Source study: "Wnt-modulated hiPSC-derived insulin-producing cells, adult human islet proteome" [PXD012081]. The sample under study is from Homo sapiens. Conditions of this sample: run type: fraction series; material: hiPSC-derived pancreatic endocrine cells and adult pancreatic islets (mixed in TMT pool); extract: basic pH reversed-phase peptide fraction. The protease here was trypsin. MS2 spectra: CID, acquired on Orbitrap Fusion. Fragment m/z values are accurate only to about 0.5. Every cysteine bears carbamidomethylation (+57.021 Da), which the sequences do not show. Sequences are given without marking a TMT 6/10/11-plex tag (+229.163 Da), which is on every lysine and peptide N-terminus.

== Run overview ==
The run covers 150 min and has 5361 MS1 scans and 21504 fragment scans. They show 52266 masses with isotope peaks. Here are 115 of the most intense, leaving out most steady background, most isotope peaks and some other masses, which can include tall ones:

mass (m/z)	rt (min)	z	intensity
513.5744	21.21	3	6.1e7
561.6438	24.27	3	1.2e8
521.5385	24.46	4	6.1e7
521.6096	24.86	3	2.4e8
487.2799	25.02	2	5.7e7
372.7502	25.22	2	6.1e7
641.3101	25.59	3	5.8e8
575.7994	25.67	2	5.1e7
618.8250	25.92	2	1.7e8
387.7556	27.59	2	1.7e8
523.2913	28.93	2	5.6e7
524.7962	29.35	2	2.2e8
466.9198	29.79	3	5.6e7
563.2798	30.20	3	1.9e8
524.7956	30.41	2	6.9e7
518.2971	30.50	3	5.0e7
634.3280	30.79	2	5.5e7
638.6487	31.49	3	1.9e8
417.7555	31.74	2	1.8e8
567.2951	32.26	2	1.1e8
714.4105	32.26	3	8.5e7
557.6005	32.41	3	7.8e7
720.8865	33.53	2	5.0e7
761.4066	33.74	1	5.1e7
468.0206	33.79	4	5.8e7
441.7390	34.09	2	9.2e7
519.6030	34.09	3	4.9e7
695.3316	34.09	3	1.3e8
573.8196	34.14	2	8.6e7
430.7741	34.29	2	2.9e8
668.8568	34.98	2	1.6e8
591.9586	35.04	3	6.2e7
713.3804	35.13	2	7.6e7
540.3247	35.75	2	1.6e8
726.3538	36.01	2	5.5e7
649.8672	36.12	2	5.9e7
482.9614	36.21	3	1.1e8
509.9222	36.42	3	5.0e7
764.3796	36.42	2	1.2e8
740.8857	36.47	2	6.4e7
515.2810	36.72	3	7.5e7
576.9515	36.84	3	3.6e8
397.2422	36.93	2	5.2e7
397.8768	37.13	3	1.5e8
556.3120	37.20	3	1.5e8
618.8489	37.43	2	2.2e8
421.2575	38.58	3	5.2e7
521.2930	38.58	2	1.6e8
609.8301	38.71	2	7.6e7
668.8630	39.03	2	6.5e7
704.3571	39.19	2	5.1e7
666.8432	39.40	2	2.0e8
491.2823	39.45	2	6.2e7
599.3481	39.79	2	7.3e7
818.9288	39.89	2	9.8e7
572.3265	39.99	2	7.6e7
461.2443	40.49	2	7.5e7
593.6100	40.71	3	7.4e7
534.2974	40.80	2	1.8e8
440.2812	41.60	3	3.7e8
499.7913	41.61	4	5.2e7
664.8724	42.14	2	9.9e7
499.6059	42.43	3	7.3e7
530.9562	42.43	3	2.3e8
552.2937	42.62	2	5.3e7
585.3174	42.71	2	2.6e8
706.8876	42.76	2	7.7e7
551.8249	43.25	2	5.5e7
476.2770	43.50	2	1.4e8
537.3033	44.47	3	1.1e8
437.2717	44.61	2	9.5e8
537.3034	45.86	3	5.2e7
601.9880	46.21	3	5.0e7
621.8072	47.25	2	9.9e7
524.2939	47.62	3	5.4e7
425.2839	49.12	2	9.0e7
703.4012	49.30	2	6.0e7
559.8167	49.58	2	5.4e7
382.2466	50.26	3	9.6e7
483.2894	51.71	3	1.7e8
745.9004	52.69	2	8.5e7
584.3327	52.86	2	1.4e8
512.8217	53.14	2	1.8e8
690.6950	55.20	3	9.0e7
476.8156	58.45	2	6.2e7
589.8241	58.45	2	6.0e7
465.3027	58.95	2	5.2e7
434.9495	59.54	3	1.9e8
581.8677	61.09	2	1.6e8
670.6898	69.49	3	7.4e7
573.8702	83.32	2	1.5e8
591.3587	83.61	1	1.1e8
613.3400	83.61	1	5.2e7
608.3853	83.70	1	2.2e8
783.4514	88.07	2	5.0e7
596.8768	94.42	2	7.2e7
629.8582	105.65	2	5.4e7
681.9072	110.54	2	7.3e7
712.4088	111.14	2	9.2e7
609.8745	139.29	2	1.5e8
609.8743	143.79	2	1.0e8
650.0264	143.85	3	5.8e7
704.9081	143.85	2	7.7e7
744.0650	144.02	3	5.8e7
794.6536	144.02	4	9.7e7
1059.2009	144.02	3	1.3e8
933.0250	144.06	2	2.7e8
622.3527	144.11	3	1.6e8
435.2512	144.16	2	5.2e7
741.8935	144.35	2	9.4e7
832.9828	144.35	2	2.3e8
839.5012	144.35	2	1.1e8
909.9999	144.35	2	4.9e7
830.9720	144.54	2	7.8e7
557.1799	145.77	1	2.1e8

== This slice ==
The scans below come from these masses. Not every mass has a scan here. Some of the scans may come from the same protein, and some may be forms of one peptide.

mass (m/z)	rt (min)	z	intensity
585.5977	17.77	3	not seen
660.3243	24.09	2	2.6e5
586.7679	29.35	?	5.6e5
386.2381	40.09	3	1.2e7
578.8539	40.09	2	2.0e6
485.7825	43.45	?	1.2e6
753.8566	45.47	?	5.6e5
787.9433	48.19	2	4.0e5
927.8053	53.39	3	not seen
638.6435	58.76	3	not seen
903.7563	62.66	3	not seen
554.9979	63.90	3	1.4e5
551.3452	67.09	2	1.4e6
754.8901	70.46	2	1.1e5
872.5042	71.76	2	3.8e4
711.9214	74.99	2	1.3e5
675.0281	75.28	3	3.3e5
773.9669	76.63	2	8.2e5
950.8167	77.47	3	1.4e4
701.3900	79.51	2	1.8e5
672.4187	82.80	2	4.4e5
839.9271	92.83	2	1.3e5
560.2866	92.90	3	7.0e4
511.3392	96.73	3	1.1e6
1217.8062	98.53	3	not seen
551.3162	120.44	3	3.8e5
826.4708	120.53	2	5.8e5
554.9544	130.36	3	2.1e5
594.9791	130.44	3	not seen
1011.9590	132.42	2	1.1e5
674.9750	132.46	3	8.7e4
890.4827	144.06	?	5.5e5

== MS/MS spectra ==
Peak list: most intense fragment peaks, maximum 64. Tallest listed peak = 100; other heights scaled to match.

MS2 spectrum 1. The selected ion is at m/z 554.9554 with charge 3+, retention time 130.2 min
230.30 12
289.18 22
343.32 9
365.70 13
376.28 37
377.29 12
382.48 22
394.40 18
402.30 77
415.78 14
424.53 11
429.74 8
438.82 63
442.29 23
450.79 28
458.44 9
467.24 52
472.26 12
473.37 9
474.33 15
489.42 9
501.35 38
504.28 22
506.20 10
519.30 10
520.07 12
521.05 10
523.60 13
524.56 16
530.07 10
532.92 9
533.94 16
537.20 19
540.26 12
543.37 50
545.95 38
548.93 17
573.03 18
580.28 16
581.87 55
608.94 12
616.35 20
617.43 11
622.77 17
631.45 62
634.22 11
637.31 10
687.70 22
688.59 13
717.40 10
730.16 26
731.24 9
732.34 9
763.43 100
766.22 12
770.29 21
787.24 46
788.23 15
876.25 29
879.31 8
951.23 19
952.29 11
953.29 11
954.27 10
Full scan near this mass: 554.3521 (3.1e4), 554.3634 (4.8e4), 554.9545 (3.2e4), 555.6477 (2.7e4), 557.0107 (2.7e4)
Peak annotations:
y2 +NR	289.18
y3 +I	402.30
y4 +V	501.35
y5 +D	616.35
y6^2+ +N	365.70
y7^2+ +G	394.40
y8^2+ +L	450.79
b1 +L	343.32
b2 +M	474.33
b4 +CE	763.43
b5^2+ +L	438.82
b6^2+ +G	467.24
b7^2+ +N	524.56
b8^2+ +D	581.87
b9^2+ +V	631.45
b6-H2O^2+	458.44
Suggested sequence: LMCELGNDVINR
Confidence: 0.99
Protein: Arf-GAP with coiled-coil, ANK repeat and PH domain-containing protein 2 (ACAP2, Q15057)

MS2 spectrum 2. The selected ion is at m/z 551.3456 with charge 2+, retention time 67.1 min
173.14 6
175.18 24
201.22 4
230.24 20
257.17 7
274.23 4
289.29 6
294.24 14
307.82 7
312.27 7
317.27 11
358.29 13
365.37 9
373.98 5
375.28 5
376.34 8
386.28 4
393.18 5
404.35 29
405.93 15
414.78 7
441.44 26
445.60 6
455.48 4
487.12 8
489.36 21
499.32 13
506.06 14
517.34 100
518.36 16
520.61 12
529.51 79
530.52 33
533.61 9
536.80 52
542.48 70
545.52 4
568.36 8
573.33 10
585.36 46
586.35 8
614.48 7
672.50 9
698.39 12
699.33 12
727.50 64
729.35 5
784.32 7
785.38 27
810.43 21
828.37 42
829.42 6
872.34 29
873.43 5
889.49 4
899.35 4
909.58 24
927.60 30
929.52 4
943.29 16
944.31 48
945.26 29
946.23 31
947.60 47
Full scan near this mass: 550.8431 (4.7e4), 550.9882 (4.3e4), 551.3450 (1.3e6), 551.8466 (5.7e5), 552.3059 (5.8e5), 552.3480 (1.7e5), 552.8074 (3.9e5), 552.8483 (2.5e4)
Peak annotations:
y1 +R	175.18
y2 +V	274.23
y3 +T	375.28
y5 +PI	585.36
y6 +I	698.39
y7 +S	785.38
y7^2+	393.18
b1 +S	317.27
b2 +S	404.35
b3 +I	517.34
b4 +P	614.48
b5 +I	727.50
b7 +TV	927.60
y2-NH3	257.17
y3-NH3	358.29
y5-NH3	568.36
b2-H2O	386.28
b3-H2O	499.32
b6-H2O	810.43
b7-H2O	909.58
a1	289.29
a2	376.34
a3	489.36
precursor-H2O^2+	542.48
b3 13C	518.36
y5 13C	586.35
Suggested sequence: SSIPITVR
Confidence: 0.99
Protein: DNA replication licensing factor MCM5 (MCM5, P33992)

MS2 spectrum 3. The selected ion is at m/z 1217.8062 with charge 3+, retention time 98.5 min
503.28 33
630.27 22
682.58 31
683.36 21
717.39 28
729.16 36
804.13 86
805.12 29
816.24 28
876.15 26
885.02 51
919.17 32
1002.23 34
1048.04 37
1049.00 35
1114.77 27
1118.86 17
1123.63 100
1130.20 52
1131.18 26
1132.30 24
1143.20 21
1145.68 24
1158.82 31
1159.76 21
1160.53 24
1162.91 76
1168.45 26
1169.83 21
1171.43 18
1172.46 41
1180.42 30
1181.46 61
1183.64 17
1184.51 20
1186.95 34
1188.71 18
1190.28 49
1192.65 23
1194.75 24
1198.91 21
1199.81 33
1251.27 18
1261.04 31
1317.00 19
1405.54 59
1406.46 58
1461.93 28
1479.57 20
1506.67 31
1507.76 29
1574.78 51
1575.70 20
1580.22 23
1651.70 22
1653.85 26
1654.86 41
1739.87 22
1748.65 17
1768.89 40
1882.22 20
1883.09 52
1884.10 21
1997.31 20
Peak annotations:
y5	630.27
y7 +SS	804.13
y8 +D	919.17
y9 +E	1048.04
y12^2+ +NSD	682.58
y13 +D	1479.57
y15^2+ +CE	885.02
y17 +ND	1997.31
y19^2+ +TF	1123.63
y21^2+ +CD	1261.04
y24^2+ +SWQ	1461.93
y26^2+ +PE	1574.78
b2 +CI	503.28
b4 +PE	729.16
b5 +S	816.24
b6 +W	1002.23
b7 +Q	1130.20
b9 +CD	1405.54
b10 +T	1506.67
y15-NH3^2+ or y15-H2O^2+	876.15
y7 13C	805.12
b7 13C	1131.18
b9 13C	1406.46
b10 13C	1507.76
Suggested sequence: CIPESWQCDTFNDCEDNSDEDSSHCASR picked at isotope +1
Confidence: 0.98
Protein: Low-density lipoprotein receptor-related protein 2 (LRP2, P98164)

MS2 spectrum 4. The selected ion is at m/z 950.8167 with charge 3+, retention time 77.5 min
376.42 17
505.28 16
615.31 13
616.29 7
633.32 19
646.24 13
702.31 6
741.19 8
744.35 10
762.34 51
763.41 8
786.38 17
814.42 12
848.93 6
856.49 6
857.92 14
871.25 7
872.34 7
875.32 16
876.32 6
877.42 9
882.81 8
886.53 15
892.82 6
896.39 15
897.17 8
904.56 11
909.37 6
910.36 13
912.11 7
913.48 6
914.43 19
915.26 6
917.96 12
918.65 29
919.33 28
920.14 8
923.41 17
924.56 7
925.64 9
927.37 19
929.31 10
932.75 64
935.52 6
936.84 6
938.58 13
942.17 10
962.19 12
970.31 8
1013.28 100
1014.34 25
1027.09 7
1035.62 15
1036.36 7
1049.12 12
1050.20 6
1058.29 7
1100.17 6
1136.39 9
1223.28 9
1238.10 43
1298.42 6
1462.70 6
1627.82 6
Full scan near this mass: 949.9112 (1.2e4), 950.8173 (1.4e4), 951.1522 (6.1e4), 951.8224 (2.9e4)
Peak annotations:
y1 +K	376.42
y2 +E	505.28
y3 +Q	633.32
y4 +E	762.34
y5 +I	875.32
y8 +SSS	1136.39
y15^2+	919.33
b4	646.24
b7 +PQA	942.17
b8 +A	1013.28
b11 +PTS	1298.42
b14 +SLE	1627.82
b14^2+	814.42
b15^2+ +S	857.92
b22^2+	1238.10
y3-H2O	615.31
y4-H2O	744.35
y15-H2O^2+	910.36
b15-H2O^2+	848.93
a7	914.43
y4 13C	763.41
y5 13C	876.32
b8 13C	1014.34
Suggested sequence: SQNSPQAAPTSSLESSSSIEQEK
Confidence: 0.99
Protein: Myotubularin-related protein 13 (SBF2, Q86WG5)

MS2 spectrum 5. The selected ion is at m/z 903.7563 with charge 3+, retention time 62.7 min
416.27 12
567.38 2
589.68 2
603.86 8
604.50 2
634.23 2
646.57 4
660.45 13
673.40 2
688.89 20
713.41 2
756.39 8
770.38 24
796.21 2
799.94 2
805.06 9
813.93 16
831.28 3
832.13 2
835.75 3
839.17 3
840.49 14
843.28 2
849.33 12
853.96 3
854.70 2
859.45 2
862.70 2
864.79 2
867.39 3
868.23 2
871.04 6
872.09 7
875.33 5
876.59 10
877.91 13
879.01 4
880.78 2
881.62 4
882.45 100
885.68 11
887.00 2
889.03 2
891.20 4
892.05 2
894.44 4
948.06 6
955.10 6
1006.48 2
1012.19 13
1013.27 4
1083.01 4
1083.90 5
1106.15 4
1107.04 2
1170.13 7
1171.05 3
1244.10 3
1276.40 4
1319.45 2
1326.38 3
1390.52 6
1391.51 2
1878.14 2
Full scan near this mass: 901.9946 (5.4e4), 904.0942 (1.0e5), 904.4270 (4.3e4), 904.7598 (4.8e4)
Peak annotations:
y8	955.10
y9 +G	1012.19
y11 +SA	1170.13
y13 +GY	1390.52
b3 +KED	831.28
b3^2+	416.27
b6^2+ +SCQ	603.86
b7 +L	1319.45
b7^2+	660.45
b8^2+ +G	688.89
b9^2+ +Y	770.38
b10^2+ +S	813.93
b11^2+ +A	849.33
b12^2+ +G	877.91
b14^2+ +PC	1006.48
b11-H2O^2+	840.49
b10-H2O^2+ or b10-NH3^2+	805.06
b3 13C	832.13
y9 13C	1013.27
y11 13C	1171.05
y13 13C	1391.51
Suggested sequence: KEDSCQLGYSAGPCMGM[+15.9949]TSR
Confidence: 0.75
Other possibilities: KEDSCQLGYSAGPCM[+15.9949]GMTSR, 0.20
Protein: Protein AMBP (AMBP, P02760)

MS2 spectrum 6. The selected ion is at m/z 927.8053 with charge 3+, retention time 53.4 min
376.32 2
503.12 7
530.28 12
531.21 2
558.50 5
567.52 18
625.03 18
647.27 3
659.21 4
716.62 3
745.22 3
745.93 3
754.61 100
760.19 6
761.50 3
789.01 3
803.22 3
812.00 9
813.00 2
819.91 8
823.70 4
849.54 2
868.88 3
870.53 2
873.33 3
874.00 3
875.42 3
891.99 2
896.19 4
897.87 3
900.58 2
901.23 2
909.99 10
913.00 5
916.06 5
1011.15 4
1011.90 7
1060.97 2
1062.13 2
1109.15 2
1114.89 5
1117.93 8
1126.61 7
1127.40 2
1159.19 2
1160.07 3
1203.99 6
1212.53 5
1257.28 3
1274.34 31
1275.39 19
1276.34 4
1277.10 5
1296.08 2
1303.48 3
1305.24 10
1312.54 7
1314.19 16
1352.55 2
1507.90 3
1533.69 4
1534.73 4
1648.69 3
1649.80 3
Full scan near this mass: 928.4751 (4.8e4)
Peak annotations:
y1 +K	376.32
y4 +TGL	647.27
y6^2+ +EK	567.52
y7^2+ +D	625.03
y10 +GSD	1507.90
y10^2+	754.61
y11^2+ +N[+0.9840]	812.00
y12^2+ +N	868.88
y16^2+	1062.13
y17^2+ +E	1126.61
y19^2+ +GD	1212.53
b3 +QGD	530.28
b4 +E	659.21
b5 +T	760.19
b10	1274.34
b13 +GSD	1533.69
b14 +D	1648.69
b3 13C	531.21
b10 13C	1275.39
b13 13C	1534.73
b14 13C	1649.80
Suggested sequence: QGDETPSTNN[+0.9840]GSDDEKTGLK
Confidence: 0.98
Protein: Rab GTPase-activating protein 1 (RABGAP1, Q9Y3P9)

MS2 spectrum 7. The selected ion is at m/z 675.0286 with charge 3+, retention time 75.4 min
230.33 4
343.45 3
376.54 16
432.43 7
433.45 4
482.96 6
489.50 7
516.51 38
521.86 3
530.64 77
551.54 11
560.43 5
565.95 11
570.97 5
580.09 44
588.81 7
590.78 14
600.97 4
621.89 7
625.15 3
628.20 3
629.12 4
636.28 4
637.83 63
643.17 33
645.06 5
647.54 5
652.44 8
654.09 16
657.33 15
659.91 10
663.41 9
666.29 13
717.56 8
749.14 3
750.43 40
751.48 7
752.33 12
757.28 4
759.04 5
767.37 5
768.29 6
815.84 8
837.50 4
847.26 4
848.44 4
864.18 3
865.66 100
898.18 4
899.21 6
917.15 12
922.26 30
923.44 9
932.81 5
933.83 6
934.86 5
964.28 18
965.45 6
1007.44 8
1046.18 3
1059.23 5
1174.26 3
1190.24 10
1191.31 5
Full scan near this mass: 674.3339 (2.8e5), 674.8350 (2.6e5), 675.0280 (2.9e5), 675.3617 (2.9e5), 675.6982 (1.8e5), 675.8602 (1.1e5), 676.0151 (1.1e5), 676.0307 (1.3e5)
Peak annotations:
y1 +K	376.54
y2 +I	489.50
y3 +T	590.78
y4 +C	750.43
y6^2+ +VN[+0.9840]	482.96
y7^2+ +H	551.54
b5	752.33
b8^2+ +LGH	530.64
b11^2+ +VN[+0.9840]C	717.56
y8^2+ or b9^2+	580.09
y5 or b6	865.66
y4 13C	751.48
Suggested sequence: YSNSALGHVN[+0.9840]CTIK
Confidence: 0.99
Protein: Reticulon-4 (RTN4, Q9NQC3)

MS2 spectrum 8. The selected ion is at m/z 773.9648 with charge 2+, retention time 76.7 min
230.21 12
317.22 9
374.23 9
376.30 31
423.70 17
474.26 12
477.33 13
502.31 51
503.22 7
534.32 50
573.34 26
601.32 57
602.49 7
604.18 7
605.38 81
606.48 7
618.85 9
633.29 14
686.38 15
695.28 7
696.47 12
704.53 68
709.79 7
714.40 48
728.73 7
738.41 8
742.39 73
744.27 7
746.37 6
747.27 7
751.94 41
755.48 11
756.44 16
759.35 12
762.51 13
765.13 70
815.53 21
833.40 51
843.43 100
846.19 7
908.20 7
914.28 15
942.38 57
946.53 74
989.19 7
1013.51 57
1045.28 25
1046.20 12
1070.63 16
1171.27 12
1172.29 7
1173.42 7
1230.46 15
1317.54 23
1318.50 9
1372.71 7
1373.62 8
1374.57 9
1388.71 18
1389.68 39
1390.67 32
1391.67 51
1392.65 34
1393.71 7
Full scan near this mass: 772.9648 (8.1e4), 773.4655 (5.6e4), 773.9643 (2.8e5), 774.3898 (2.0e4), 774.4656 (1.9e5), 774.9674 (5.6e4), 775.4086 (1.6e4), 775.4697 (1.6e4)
Peak annotations:
y1 +K	376.30
y2 +T	477.33
y3 +G	534.32
y4 +A	605.38
y5 +V	704.53
y6 +E	833.40
y7 +L	946.53
b1 +S	317.22
b2 +G	374.23
b3 +Q	502.31
b4 +V	601.32
b5 +L	714.40
b6 +E	843.43
b7 +V	942.38
b8 +A	1013.51
b9 +G	1070.63
b5-H2O	696.47
a3	474.26
a4	573.34
y5-H2O or a5	686.38
y6-H2O or a6	815.53
precursor-H2O^2+	765.13
b3 13C	503.22
b4 13C	602.49
y4 13C	606.48
Suggested sequence: SGQVLEVAGTK
Confidence: 0.99
Protein: V-type proton ATPase subunit B, kidney isoform (ATP6V1B1, P15313)

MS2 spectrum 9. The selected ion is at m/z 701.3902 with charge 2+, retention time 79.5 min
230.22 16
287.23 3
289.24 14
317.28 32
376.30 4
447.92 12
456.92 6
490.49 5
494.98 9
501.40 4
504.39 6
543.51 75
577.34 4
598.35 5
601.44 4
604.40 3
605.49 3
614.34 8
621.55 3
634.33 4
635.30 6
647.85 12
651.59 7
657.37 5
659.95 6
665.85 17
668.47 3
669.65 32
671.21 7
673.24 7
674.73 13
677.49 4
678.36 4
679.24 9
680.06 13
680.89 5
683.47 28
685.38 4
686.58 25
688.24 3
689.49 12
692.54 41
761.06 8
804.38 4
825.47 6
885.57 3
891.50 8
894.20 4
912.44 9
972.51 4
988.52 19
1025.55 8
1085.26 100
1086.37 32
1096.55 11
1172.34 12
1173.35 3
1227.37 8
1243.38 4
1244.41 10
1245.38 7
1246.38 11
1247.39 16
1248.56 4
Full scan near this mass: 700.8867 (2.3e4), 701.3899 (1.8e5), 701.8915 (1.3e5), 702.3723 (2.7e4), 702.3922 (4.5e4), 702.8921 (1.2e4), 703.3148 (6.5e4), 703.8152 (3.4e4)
Peak annotations:
y5	577.34
y7 +VQ	804.38
y8 +S	891.50
y9 +P	988.52
y9^2+	494.98
y10^2+ +P	543.51
b1 +S	317.28
b4 +PPS	598.35
b6 +VQ	825.47
b7 +S	912.44
b8 +L	1025.55
b9 +A	1096.55
y6-NH3	688.24
a1 or y5^2+	289.24
precursor-H2O^2+	692.54
Suggested sequence: SPPSVQSLAMR
Confidence: 0.99
Protein: Histone-lysine N-methyltransferase EHMT2 (EHMT2, Q96KQ7)

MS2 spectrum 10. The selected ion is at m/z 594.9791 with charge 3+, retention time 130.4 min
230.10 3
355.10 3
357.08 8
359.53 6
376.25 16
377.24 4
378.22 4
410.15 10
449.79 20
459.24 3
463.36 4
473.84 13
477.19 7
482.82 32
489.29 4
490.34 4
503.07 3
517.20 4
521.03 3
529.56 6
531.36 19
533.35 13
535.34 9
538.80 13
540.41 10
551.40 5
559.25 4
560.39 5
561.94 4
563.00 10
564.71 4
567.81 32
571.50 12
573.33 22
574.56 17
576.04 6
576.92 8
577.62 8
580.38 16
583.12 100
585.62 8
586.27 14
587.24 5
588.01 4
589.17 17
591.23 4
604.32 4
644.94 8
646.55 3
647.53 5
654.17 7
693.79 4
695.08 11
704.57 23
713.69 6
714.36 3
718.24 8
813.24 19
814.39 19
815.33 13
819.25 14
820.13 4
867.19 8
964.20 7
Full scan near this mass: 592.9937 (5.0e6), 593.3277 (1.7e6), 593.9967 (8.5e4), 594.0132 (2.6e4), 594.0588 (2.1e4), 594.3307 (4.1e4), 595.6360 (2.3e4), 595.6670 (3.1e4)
Peak annotations:
y3 +SNR	376.25
y4 +T	477.19
y5 +N	591.23
y8^2+ +PYL	482.82
y9^2+ +T	533.35
b3 +LDL	571.50
b7^2+	540.41
y5-H2O	573.33
y8-H2O^2+	473.84
b6-H2O^2+	449.79
b7-H2O^2+	531.36
y6 or b10^2+	704.57
precursor-H2O^3+	589.17
y3 13C	377.24
Suggested sequence: LDLM[+15.9949]TPYLNTSNR
Confidence: 0.99
Protein: Protein arginine N-methyltransferase 9 (PRMT9, Q6P2P2)

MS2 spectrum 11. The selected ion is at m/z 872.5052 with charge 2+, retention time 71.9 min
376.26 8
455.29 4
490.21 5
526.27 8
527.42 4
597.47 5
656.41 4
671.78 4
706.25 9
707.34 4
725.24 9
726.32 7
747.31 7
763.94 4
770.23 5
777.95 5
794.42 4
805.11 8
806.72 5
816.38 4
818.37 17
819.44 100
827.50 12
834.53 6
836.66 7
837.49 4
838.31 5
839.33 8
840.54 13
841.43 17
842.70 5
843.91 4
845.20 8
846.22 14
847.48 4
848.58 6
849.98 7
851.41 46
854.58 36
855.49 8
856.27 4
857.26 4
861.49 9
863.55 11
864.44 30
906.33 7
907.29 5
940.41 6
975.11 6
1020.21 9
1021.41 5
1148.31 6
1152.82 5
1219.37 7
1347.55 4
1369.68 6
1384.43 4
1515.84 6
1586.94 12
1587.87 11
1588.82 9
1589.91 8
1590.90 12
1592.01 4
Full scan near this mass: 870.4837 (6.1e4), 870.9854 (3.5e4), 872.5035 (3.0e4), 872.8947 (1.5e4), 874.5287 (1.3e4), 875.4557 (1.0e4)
Peak annotations:
y1 +K	376.26
y4 +NSE	706.25
y6 +TV	906.33
b3 +PAG	455.29
b4 +A	526.27
b6 +AQ	725.24
b7 +L	838.31
precursor-H2O^2+	863.55
precursor-NH3^2+	864.44
y6 13C	907.29
Suggested sequence: PAGAAQLTVNSEK
Confidence: 0.90
Protein: AP-3 complex subunit beta-2 (AP3B2, Q13367)

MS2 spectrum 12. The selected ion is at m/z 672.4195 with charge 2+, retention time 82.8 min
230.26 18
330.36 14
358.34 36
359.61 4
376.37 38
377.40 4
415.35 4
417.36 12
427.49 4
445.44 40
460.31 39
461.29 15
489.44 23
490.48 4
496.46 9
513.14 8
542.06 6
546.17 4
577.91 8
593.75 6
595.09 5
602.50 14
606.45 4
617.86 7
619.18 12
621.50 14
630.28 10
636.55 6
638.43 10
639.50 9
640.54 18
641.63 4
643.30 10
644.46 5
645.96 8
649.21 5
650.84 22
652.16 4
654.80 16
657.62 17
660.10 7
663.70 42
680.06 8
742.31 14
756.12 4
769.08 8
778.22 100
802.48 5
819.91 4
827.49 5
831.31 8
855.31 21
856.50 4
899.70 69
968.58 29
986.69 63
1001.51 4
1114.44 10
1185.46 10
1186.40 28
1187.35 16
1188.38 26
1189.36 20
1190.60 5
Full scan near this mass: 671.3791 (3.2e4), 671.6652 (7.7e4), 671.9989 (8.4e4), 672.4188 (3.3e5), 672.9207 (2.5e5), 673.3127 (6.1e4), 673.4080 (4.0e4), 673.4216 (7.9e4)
Peak annotations:
y1 +K	376.37
y2 +L	489.44
y3 +L	602.50
y5 +EA	802.48
y6 +P	899.70
y7 +S	986.69
b1 +Q	358.34
b2 +S	445.44
b7	968.58
a1	330.36
a2	417.36
a6	827.49
precursor-H2O^2+	663.70
y1 13C	377.40
y2 13C	490.48
Suggested sequence: QSPEALLK
Confidence: 0.98
Protein: Ras GTPase-activating-like protein IQGAP3 (IQGAP3, Q86VI3)

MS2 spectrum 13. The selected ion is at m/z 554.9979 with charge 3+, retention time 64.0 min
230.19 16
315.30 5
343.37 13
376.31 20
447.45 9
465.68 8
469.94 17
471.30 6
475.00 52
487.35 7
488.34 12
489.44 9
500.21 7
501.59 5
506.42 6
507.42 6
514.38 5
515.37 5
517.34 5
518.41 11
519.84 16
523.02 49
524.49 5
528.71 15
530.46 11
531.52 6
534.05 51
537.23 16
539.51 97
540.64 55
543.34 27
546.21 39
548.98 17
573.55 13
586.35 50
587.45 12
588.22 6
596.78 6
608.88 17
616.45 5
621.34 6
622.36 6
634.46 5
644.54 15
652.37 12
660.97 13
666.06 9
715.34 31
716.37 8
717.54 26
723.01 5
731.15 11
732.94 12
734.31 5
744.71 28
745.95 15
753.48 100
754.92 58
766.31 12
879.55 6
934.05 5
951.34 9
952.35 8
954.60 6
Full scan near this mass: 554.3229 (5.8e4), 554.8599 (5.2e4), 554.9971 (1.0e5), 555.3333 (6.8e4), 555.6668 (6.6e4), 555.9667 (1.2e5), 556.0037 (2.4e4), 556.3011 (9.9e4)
Peak annotations:
y4	734.31
y6^2+ +LT	475.00
y7^2+ +E	539.51
y8^2+ +D	596.78
y9^2+ +Q	660.97
b1 +L	343.37
b2 +Q	471.30
b3 +D	586.35
b4 +E	715.34
y2-H2O	514.38
y2-NH3	515.37
y3-NH3	616.45
y4-NH3	717.54
y7-H2O^2+	530.46
a1	315.30
b6^2+ or y6-H2O^2+	465.68
b3 13C	587.45
b4 13C	716.37
Suggested sequence: LQDELTTTKR
Confidence: 0.98
Protein: Protein phosphatase 1 regulatory subunit 21 (PPP1R21, Q6ZMI0)

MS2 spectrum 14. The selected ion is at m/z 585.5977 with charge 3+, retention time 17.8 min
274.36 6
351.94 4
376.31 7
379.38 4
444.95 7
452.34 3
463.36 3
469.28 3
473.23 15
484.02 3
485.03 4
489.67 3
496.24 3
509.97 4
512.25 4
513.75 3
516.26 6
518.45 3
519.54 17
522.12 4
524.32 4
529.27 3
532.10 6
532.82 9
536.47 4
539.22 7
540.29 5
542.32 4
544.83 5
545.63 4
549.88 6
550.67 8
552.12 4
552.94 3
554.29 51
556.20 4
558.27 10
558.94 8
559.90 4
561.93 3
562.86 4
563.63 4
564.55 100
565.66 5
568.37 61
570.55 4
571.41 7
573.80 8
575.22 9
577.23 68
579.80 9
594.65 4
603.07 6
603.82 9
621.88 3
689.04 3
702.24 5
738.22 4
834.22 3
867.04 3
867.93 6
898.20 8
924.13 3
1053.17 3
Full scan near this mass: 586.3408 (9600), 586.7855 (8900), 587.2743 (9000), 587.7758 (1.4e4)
Peak annotations:
y4	516.26
y5 +S	603.07
y6 +V	702.24
b4	575.22
b5 +Y	738.22
b9^2+	577.23
precursor-H2O^3+	579.80
Suggested sequence: AGGCYEGEVSHGM[+15.9949]R
Confidence: 0.90
Protein: MORN repeat-containing protein 1 (MORN1, Q5T089)

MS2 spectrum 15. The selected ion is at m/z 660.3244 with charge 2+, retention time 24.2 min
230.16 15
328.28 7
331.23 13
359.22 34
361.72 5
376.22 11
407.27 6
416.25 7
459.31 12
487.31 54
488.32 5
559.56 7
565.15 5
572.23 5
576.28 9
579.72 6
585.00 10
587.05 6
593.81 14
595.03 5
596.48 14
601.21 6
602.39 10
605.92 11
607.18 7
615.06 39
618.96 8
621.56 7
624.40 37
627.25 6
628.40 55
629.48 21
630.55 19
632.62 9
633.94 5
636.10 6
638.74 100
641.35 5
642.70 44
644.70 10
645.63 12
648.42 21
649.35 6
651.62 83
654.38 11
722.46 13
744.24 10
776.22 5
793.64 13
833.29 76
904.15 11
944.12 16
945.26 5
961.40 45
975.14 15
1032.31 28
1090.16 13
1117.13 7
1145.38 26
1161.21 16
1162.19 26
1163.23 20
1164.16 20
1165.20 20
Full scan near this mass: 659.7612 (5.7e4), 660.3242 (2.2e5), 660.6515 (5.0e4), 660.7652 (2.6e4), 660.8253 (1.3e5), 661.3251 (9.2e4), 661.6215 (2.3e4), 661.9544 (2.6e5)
Peak annotations:
y4	416.25
y5 +C	576.28
y7 +PC	833.29
y8 +Q	961.40
b1 +E	359.22
b2 +Q	487.31
b4 +PC	744.24
b5 +C	904.15
b7 +AG	1032.31
b8 +L	1145.38
a1	331.23
a2	459.31
precursor-H2O^2+	651.62
b2 13C	488.32
Suggested sequence: EQPCCAGLR
Confidence: 0.99
Protein: Programmed cell death protein 2 (PDCD2, Q16342)

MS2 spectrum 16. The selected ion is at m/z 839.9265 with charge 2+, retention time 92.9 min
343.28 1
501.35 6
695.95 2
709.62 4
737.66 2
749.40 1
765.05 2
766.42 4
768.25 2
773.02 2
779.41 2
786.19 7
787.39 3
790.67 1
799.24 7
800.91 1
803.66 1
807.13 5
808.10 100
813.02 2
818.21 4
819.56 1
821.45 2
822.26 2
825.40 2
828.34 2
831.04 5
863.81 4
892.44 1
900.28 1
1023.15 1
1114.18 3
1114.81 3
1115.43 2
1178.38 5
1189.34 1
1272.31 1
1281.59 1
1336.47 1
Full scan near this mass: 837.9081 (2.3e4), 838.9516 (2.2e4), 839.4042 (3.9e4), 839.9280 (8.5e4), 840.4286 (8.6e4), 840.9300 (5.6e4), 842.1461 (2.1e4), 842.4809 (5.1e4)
Peak annotations:
y4	501.35
b8	1178.38
precursor-H2O^2+	831.04
Suggested sequence: LM[+15.9949]CELGNDVINR
Confidence: 0.90
Protein: Arf-GAP with coiled-coil, ANK repeat and PH domain-containing protein 2 (ACAP2, Q15057)

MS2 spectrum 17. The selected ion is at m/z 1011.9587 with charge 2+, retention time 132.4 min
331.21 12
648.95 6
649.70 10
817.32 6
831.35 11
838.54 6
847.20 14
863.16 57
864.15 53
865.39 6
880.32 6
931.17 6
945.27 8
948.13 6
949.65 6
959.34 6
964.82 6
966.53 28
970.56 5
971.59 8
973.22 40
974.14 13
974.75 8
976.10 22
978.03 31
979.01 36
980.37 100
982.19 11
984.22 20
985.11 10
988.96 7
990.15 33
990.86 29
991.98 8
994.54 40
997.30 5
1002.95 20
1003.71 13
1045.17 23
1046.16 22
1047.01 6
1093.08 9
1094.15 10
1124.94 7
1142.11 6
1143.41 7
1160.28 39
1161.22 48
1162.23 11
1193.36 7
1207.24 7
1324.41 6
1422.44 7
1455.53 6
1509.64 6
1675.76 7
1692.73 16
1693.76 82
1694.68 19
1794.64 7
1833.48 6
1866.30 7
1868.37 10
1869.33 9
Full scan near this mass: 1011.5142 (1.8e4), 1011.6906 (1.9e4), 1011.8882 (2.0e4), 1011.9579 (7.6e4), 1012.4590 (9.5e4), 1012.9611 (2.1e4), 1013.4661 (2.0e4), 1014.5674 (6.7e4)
Peak annotations:
y6	863.16
y7 +D	978.03
y8 +D	1093.08
y14	1692.73
y14^2+	847.20
b1 +T	331.21
b6	817.32
b8 +LD	1045.17
b9 +D	1160.28
b9-NH3	1143.41
precursor-H2O^2+	1002.95
Suggested sequence: TPSSNTLDDYMSCFR
Confidence: 0.90
Protein: Dual specificity protein kinase TTK (TTK, P33981)

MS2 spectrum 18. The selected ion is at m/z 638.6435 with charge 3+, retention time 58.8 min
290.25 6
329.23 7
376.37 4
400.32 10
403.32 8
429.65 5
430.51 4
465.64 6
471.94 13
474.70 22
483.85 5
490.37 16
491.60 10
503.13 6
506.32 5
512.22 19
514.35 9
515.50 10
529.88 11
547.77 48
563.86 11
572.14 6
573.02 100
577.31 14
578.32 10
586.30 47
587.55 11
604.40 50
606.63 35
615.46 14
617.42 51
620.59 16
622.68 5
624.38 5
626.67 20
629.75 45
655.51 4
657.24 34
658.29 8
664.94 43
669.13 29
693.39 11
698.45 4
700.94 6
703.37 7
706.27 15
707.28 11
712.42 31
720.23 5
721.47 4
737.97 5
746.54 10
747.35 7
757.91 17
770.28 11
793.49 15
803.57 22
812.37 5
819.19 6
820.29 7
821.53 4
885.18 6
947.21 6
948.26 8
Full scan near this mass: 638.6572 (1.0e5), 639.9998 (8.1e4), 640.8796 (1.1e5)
Peak annotations:
y3 +GPR	329.23
y4 +A	400.32
y6 +GE	586.30
y7 +A	657.24
y8 +L	770.28
y14^2+	700.94
b2 +HF	514.35
b4 +PS	698.45
b6^2+ +ED	471.94
b7^2+ +S	515.50
b8^2+ +D	573.02
b9^2+ +L	629.75
b10^2+ +A	664.94
b11^2+ +G	693.39
b12^2+ +E	757.91
b13^2+ +A	793.49
y5-NH3	512.22
b8-H2O^2+	563.86
b9-H2O^2+	620.59
y7 13C	658.29
Suggested sequence: HFPSEDSDLAGEAGPR
Confidence: 0.99
Protein: Myotubularin-related protein 13 (SBF2, Q86WG5)

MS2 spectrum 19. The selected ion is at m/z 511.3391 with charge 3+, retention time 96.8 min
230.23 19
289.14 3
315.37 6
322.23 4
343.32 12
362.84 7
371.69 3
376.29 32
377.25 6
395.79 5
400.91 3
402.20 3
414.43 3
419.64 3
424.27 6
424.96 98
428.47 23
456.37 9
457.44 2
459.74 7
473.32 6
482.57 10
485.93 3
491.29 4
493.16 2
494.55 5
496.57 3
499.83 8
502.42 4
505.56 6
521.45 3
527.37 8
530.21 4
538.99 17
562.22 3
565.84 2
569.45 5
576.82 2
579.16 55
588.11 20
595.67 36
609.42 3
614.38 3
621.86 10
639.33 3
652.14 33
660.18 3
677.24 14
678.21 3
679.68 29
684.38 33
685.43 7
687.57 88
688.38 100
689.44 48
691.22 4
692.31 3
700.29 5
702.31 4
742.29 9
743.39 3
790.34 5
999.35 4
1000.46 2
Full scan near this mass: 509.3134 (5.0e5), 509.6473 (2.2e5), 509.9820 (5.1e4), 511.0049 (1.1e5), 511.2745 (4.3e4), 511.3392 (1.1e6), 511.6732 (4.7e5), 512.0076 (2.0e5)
Peak annotations:
y1 +K	376.29
y2 +D	491.29
y3^2+ +K	424.96
y4^2+ +D	482.57
y5^2+ +L	538.99
y6^2+ +I	595.67
b1 +L	343.32
b2 +I	456.37
b3 +L	569.45
b4 +D	684.38
b5^2+ +K	521.45
b6^2+ +D	579.16
a1	315.37
a2	428.47
y1 13C	377.25
b2 13C	457.44
b4 13C	685.43
Suggested sequence: LILDKDK
Confidence: 0.99
Protein: Unconventional myosin-Va (MYO5A, Q9Y4I1)

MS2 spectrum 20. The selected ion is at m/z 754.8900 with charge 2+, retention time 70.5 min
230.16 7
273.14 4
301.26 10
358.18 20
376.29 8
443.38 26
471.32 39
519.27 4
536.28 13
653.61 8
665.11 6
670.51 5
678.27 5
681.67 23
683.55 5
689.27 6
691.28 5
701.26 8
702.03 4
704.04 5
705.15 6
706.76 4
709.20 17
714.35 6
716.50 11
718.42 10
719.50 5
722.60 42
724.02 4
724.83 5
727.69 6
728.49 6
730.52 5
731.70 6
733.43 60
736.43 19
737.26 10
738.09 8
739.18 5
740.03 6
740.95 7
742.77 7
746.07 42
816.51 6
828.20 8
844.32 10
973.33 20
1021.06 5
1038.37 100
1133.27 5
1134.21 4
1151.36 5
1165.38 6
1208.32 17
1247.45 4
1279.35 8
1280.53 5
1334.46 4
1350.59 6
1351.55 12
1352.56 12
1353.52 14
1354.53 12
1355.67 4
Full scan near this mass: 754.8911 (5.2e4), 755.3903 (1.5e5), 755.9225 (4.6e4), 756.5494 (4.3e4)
Peak annotations:
y3 +NSR	376.29
y4 +C	536.28
y5 +E	665.11
y6 +Y	828.20
y8 +PI	1038.37
y9 +L	1151.36
y10 +G	1208.32
b1 +A	301.26
b2 +G	358.18
b3 +L	471.32
b6 +PIY	844.32
b7 +E	973.33
b9 +CN	1247.45
b10 +S	1334.46
y4-NH3	519.27
a1	273.14
a3	443.38
a6	816.51
precursor-H2O^2+	746.07
Suggested sequence: AGLPIYECNSR
Confidence: 0.99
Protein: Histone-lysine N-methyltransferase SUV39H1 (SUV39H1, O43463)

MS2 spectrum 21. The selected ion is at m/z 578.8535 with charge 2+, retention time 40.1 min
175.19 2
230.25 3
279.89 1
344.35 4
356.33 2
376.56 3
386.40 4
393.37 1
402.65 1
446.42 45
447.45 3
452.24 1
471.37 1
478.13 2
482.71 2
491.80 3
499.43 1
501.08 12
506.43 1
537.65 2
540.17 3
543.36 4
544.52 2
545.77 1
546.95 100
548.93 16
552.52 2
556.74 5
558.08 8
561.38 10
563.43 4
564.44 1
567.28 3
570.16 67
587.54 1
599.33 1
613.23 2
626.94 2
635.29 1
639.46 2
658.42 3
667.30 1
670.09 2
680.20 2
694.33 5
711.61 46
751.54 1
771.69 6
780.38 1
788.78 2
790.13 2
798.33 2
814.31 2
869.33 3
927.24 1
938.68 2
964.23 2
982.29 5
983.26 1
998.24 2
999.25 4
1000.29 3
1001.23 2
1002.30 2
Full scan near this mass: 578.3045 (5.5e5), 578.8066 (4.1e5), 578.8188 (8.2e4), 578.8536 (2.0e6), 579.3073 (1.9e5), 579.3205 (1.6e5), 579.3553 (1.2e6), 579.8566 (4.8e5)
Peak annotations:
y1 +R	175.19
y4 +GLT	446.42
y5 +D	561.38
y6 +P	658.42
y7 +L	771.69
b1 +R	386.40
b4 +LPD	711.61
y5-H2O	543.36
precursor-H2O^2+	570.16
y4 13C	447.45
y5-H2O 13C	544.52
Suggested sequence: RLPDGLTR
Confidence: 0.95
Protein: DNA replication licensing factor MCM5 (MCM5, P33992)

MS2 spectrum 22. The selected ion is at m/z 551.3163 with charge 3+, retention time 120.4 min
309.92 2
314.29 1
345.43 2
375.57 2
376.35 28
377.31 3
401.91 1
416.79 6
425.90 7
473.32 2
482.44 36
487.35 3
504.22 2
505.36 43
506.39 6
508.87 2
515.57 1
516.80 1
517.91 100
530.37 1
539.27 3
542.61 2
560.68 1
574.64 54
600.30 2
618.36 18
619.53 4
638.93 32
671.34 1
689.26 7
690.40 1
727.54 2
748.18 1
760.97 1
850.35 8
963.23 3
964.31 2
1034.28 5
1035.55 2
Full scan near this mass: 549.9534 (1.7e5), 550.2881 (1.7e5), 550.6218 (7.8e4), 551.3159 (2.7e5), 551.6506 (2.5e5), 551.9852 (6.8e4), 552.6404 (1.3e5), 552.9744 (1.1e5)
Peak annotations:
y1 +K	376.35
y2 +E	505.36
y3 +L	618.36
y3^2+	309.92
y4 +A	689.26
b6	850.35
b6^2+	425.90
b7^2+ +L	482.44
b8^2+ +A	517.91
b9^2+ +L	574.64
b10^2+ +E	638.93
y2-H2O	487.35
b6-H2O^2+	416.79
b8-H2O^2+	508.87
y1 13C	377.31
y2 13C	506.39
y3 13C	619.53
y4 13C	690.40
Suggested sequence: TSMETALALEK
Confidence: 0.99
Protein: F-box only protein 22 (FBXO22, Q8NEZ5)

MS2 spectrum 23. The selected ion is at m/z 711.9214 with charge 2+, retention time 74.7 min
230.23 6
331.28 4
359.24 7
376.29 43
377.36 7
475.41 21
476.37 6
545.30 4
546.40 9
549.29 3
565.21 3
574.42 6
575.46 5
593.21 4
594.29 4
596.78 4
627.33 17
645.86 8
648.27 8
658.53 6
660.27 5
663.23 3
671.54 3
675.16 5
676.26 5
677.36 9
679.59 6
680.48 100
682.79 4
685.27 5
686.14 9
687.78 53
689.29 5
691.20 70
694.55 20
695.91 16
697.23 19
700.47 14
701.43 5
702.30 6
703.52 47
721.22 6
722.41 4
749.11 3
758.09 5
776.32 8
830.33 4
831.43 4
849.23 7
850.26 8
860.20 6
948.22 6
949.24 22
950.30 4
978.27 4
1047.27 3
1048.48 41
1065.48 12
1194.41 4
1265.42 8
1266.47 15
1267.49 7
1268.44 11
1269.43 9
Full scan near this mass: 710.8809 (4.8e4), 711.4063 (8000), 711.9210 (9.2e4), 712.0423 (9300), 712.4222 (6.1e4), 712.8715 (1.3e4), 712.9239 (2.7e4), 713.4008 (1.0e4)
Peak annotations:
y1 +K	376.29
y2 +V	475.41
y3 +V	574.42
b3 +ESF	593.21
b4 +Q	721.22
b5 +Q	849.23
a1	331.28
a3	565.21
y1 13C	377.36
y2 13C	476.37
Suggested sequence: ESFQQVVK
Confidence: 0.99
Protein: Aryl hydrocarbon receptor nuclear translocator 2 (ARNT2, Q9HBZ2)

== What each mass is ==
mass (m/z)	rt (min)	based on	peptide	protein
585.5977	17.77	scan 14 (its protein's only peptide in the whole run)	AGGCYEGEVSHGM[+15.9949]R	MORN1 (rests on one peptide)
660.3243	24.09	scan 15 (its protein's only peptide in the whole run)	EQPCCAGLR	PDCD2 (rests on one peptide)
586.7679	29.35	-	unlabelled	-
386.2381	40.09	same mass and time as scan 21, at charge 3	RLPDGLTR	MCM5
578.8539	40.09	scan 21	RLPDGLTR	MCM5
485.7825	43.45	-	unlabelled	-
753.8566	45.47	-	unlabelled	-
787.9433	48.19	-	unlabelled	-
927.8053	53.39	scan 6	QGDETPSTNN[+0.9840]GSDDEKTGLK	RABGAP1
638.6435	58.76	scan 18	HFPSEDSDLAGEAGPR	SBF2
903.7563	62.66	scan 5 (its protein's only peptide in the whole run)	KEDSCQLGYSAGPCMGM[+15.9949]TSR (site uncertain)	AMBP (rests on one peptide)
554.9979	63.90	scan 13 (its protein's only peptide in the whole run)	LQDELTTTKR	PPP1R21 (rests on one peptide)
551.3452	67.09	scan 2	SSIPITVR	MCM5
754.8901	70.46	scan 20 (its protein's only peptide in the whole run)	AGLPIYECNSR	SUV39H1 (rests on one peptide)
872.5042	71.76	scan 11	PAGAAQLTVNSEK	AP3B2
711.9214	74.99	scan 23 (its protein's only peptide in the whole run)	ESFQQVVK	ARNT2 (rests on one peptide)
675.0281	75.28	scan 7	YSNSALGHVN[+0.9840]CTIK	RTN4
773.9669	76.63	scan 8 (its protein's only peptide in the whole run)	SGQVLEVAGTK	ATP6V1B1 (rests on one peptide)
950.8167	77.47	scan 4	SQNSPQAAPTSSLESSSSIEQEK	SBF2
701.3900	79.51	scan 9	SPPSVQSLAMR	EHMT2
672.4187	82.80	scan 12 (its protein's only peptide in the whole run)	QSPEALLK	IQGAP3 (rests on one peptide)
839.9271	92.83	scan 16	LM[+15.9949]CELGNDVINR	ACAP2
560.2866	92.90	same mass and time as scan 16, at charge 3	LM[+15.9949]CELGNDVINR	ACAP2
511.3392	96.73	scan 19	LILDKDK	MYO5A
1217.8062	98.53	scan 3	CIPESWQCDTFNDCEDNSDEDSSHCASR picked at isotope +1	LRP2
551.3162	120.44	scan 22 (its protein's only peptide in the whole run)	TSMETALALEK	FBXO22 (rests on one peptide)
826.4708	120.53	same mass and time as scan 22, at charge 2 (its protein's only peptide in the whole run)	TSMETALALEK	FBXO22 (rests on one peptide)
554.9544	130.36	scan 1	LMCELGNDVINR	ACAP2
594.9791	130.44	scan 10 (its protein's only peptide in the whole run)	LDLM[+15.9949]TPYLNTSNR	PRMT9 (rests on one peptide)
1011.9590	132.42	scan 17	TPSSNTLDDYMSCFR	TTK
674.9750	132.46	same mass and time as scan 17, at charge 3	TPSSNTLDDYMSCFR	TTK
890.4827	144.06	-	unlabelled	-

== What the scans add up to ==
- Scans 2 and 21: 2 peptides of DNA replication licensing factor MCM5 (MCM5, P33992). These scans cover residues 364-371 and 604-611 of its 734 residues.
- Scans 4 and 18: 2 peptides of Myotubularin-related protein 13 (SBF2, Q86WG5). These scans cover residues 1211-1233 and 1603-1618 of its 1849 residues.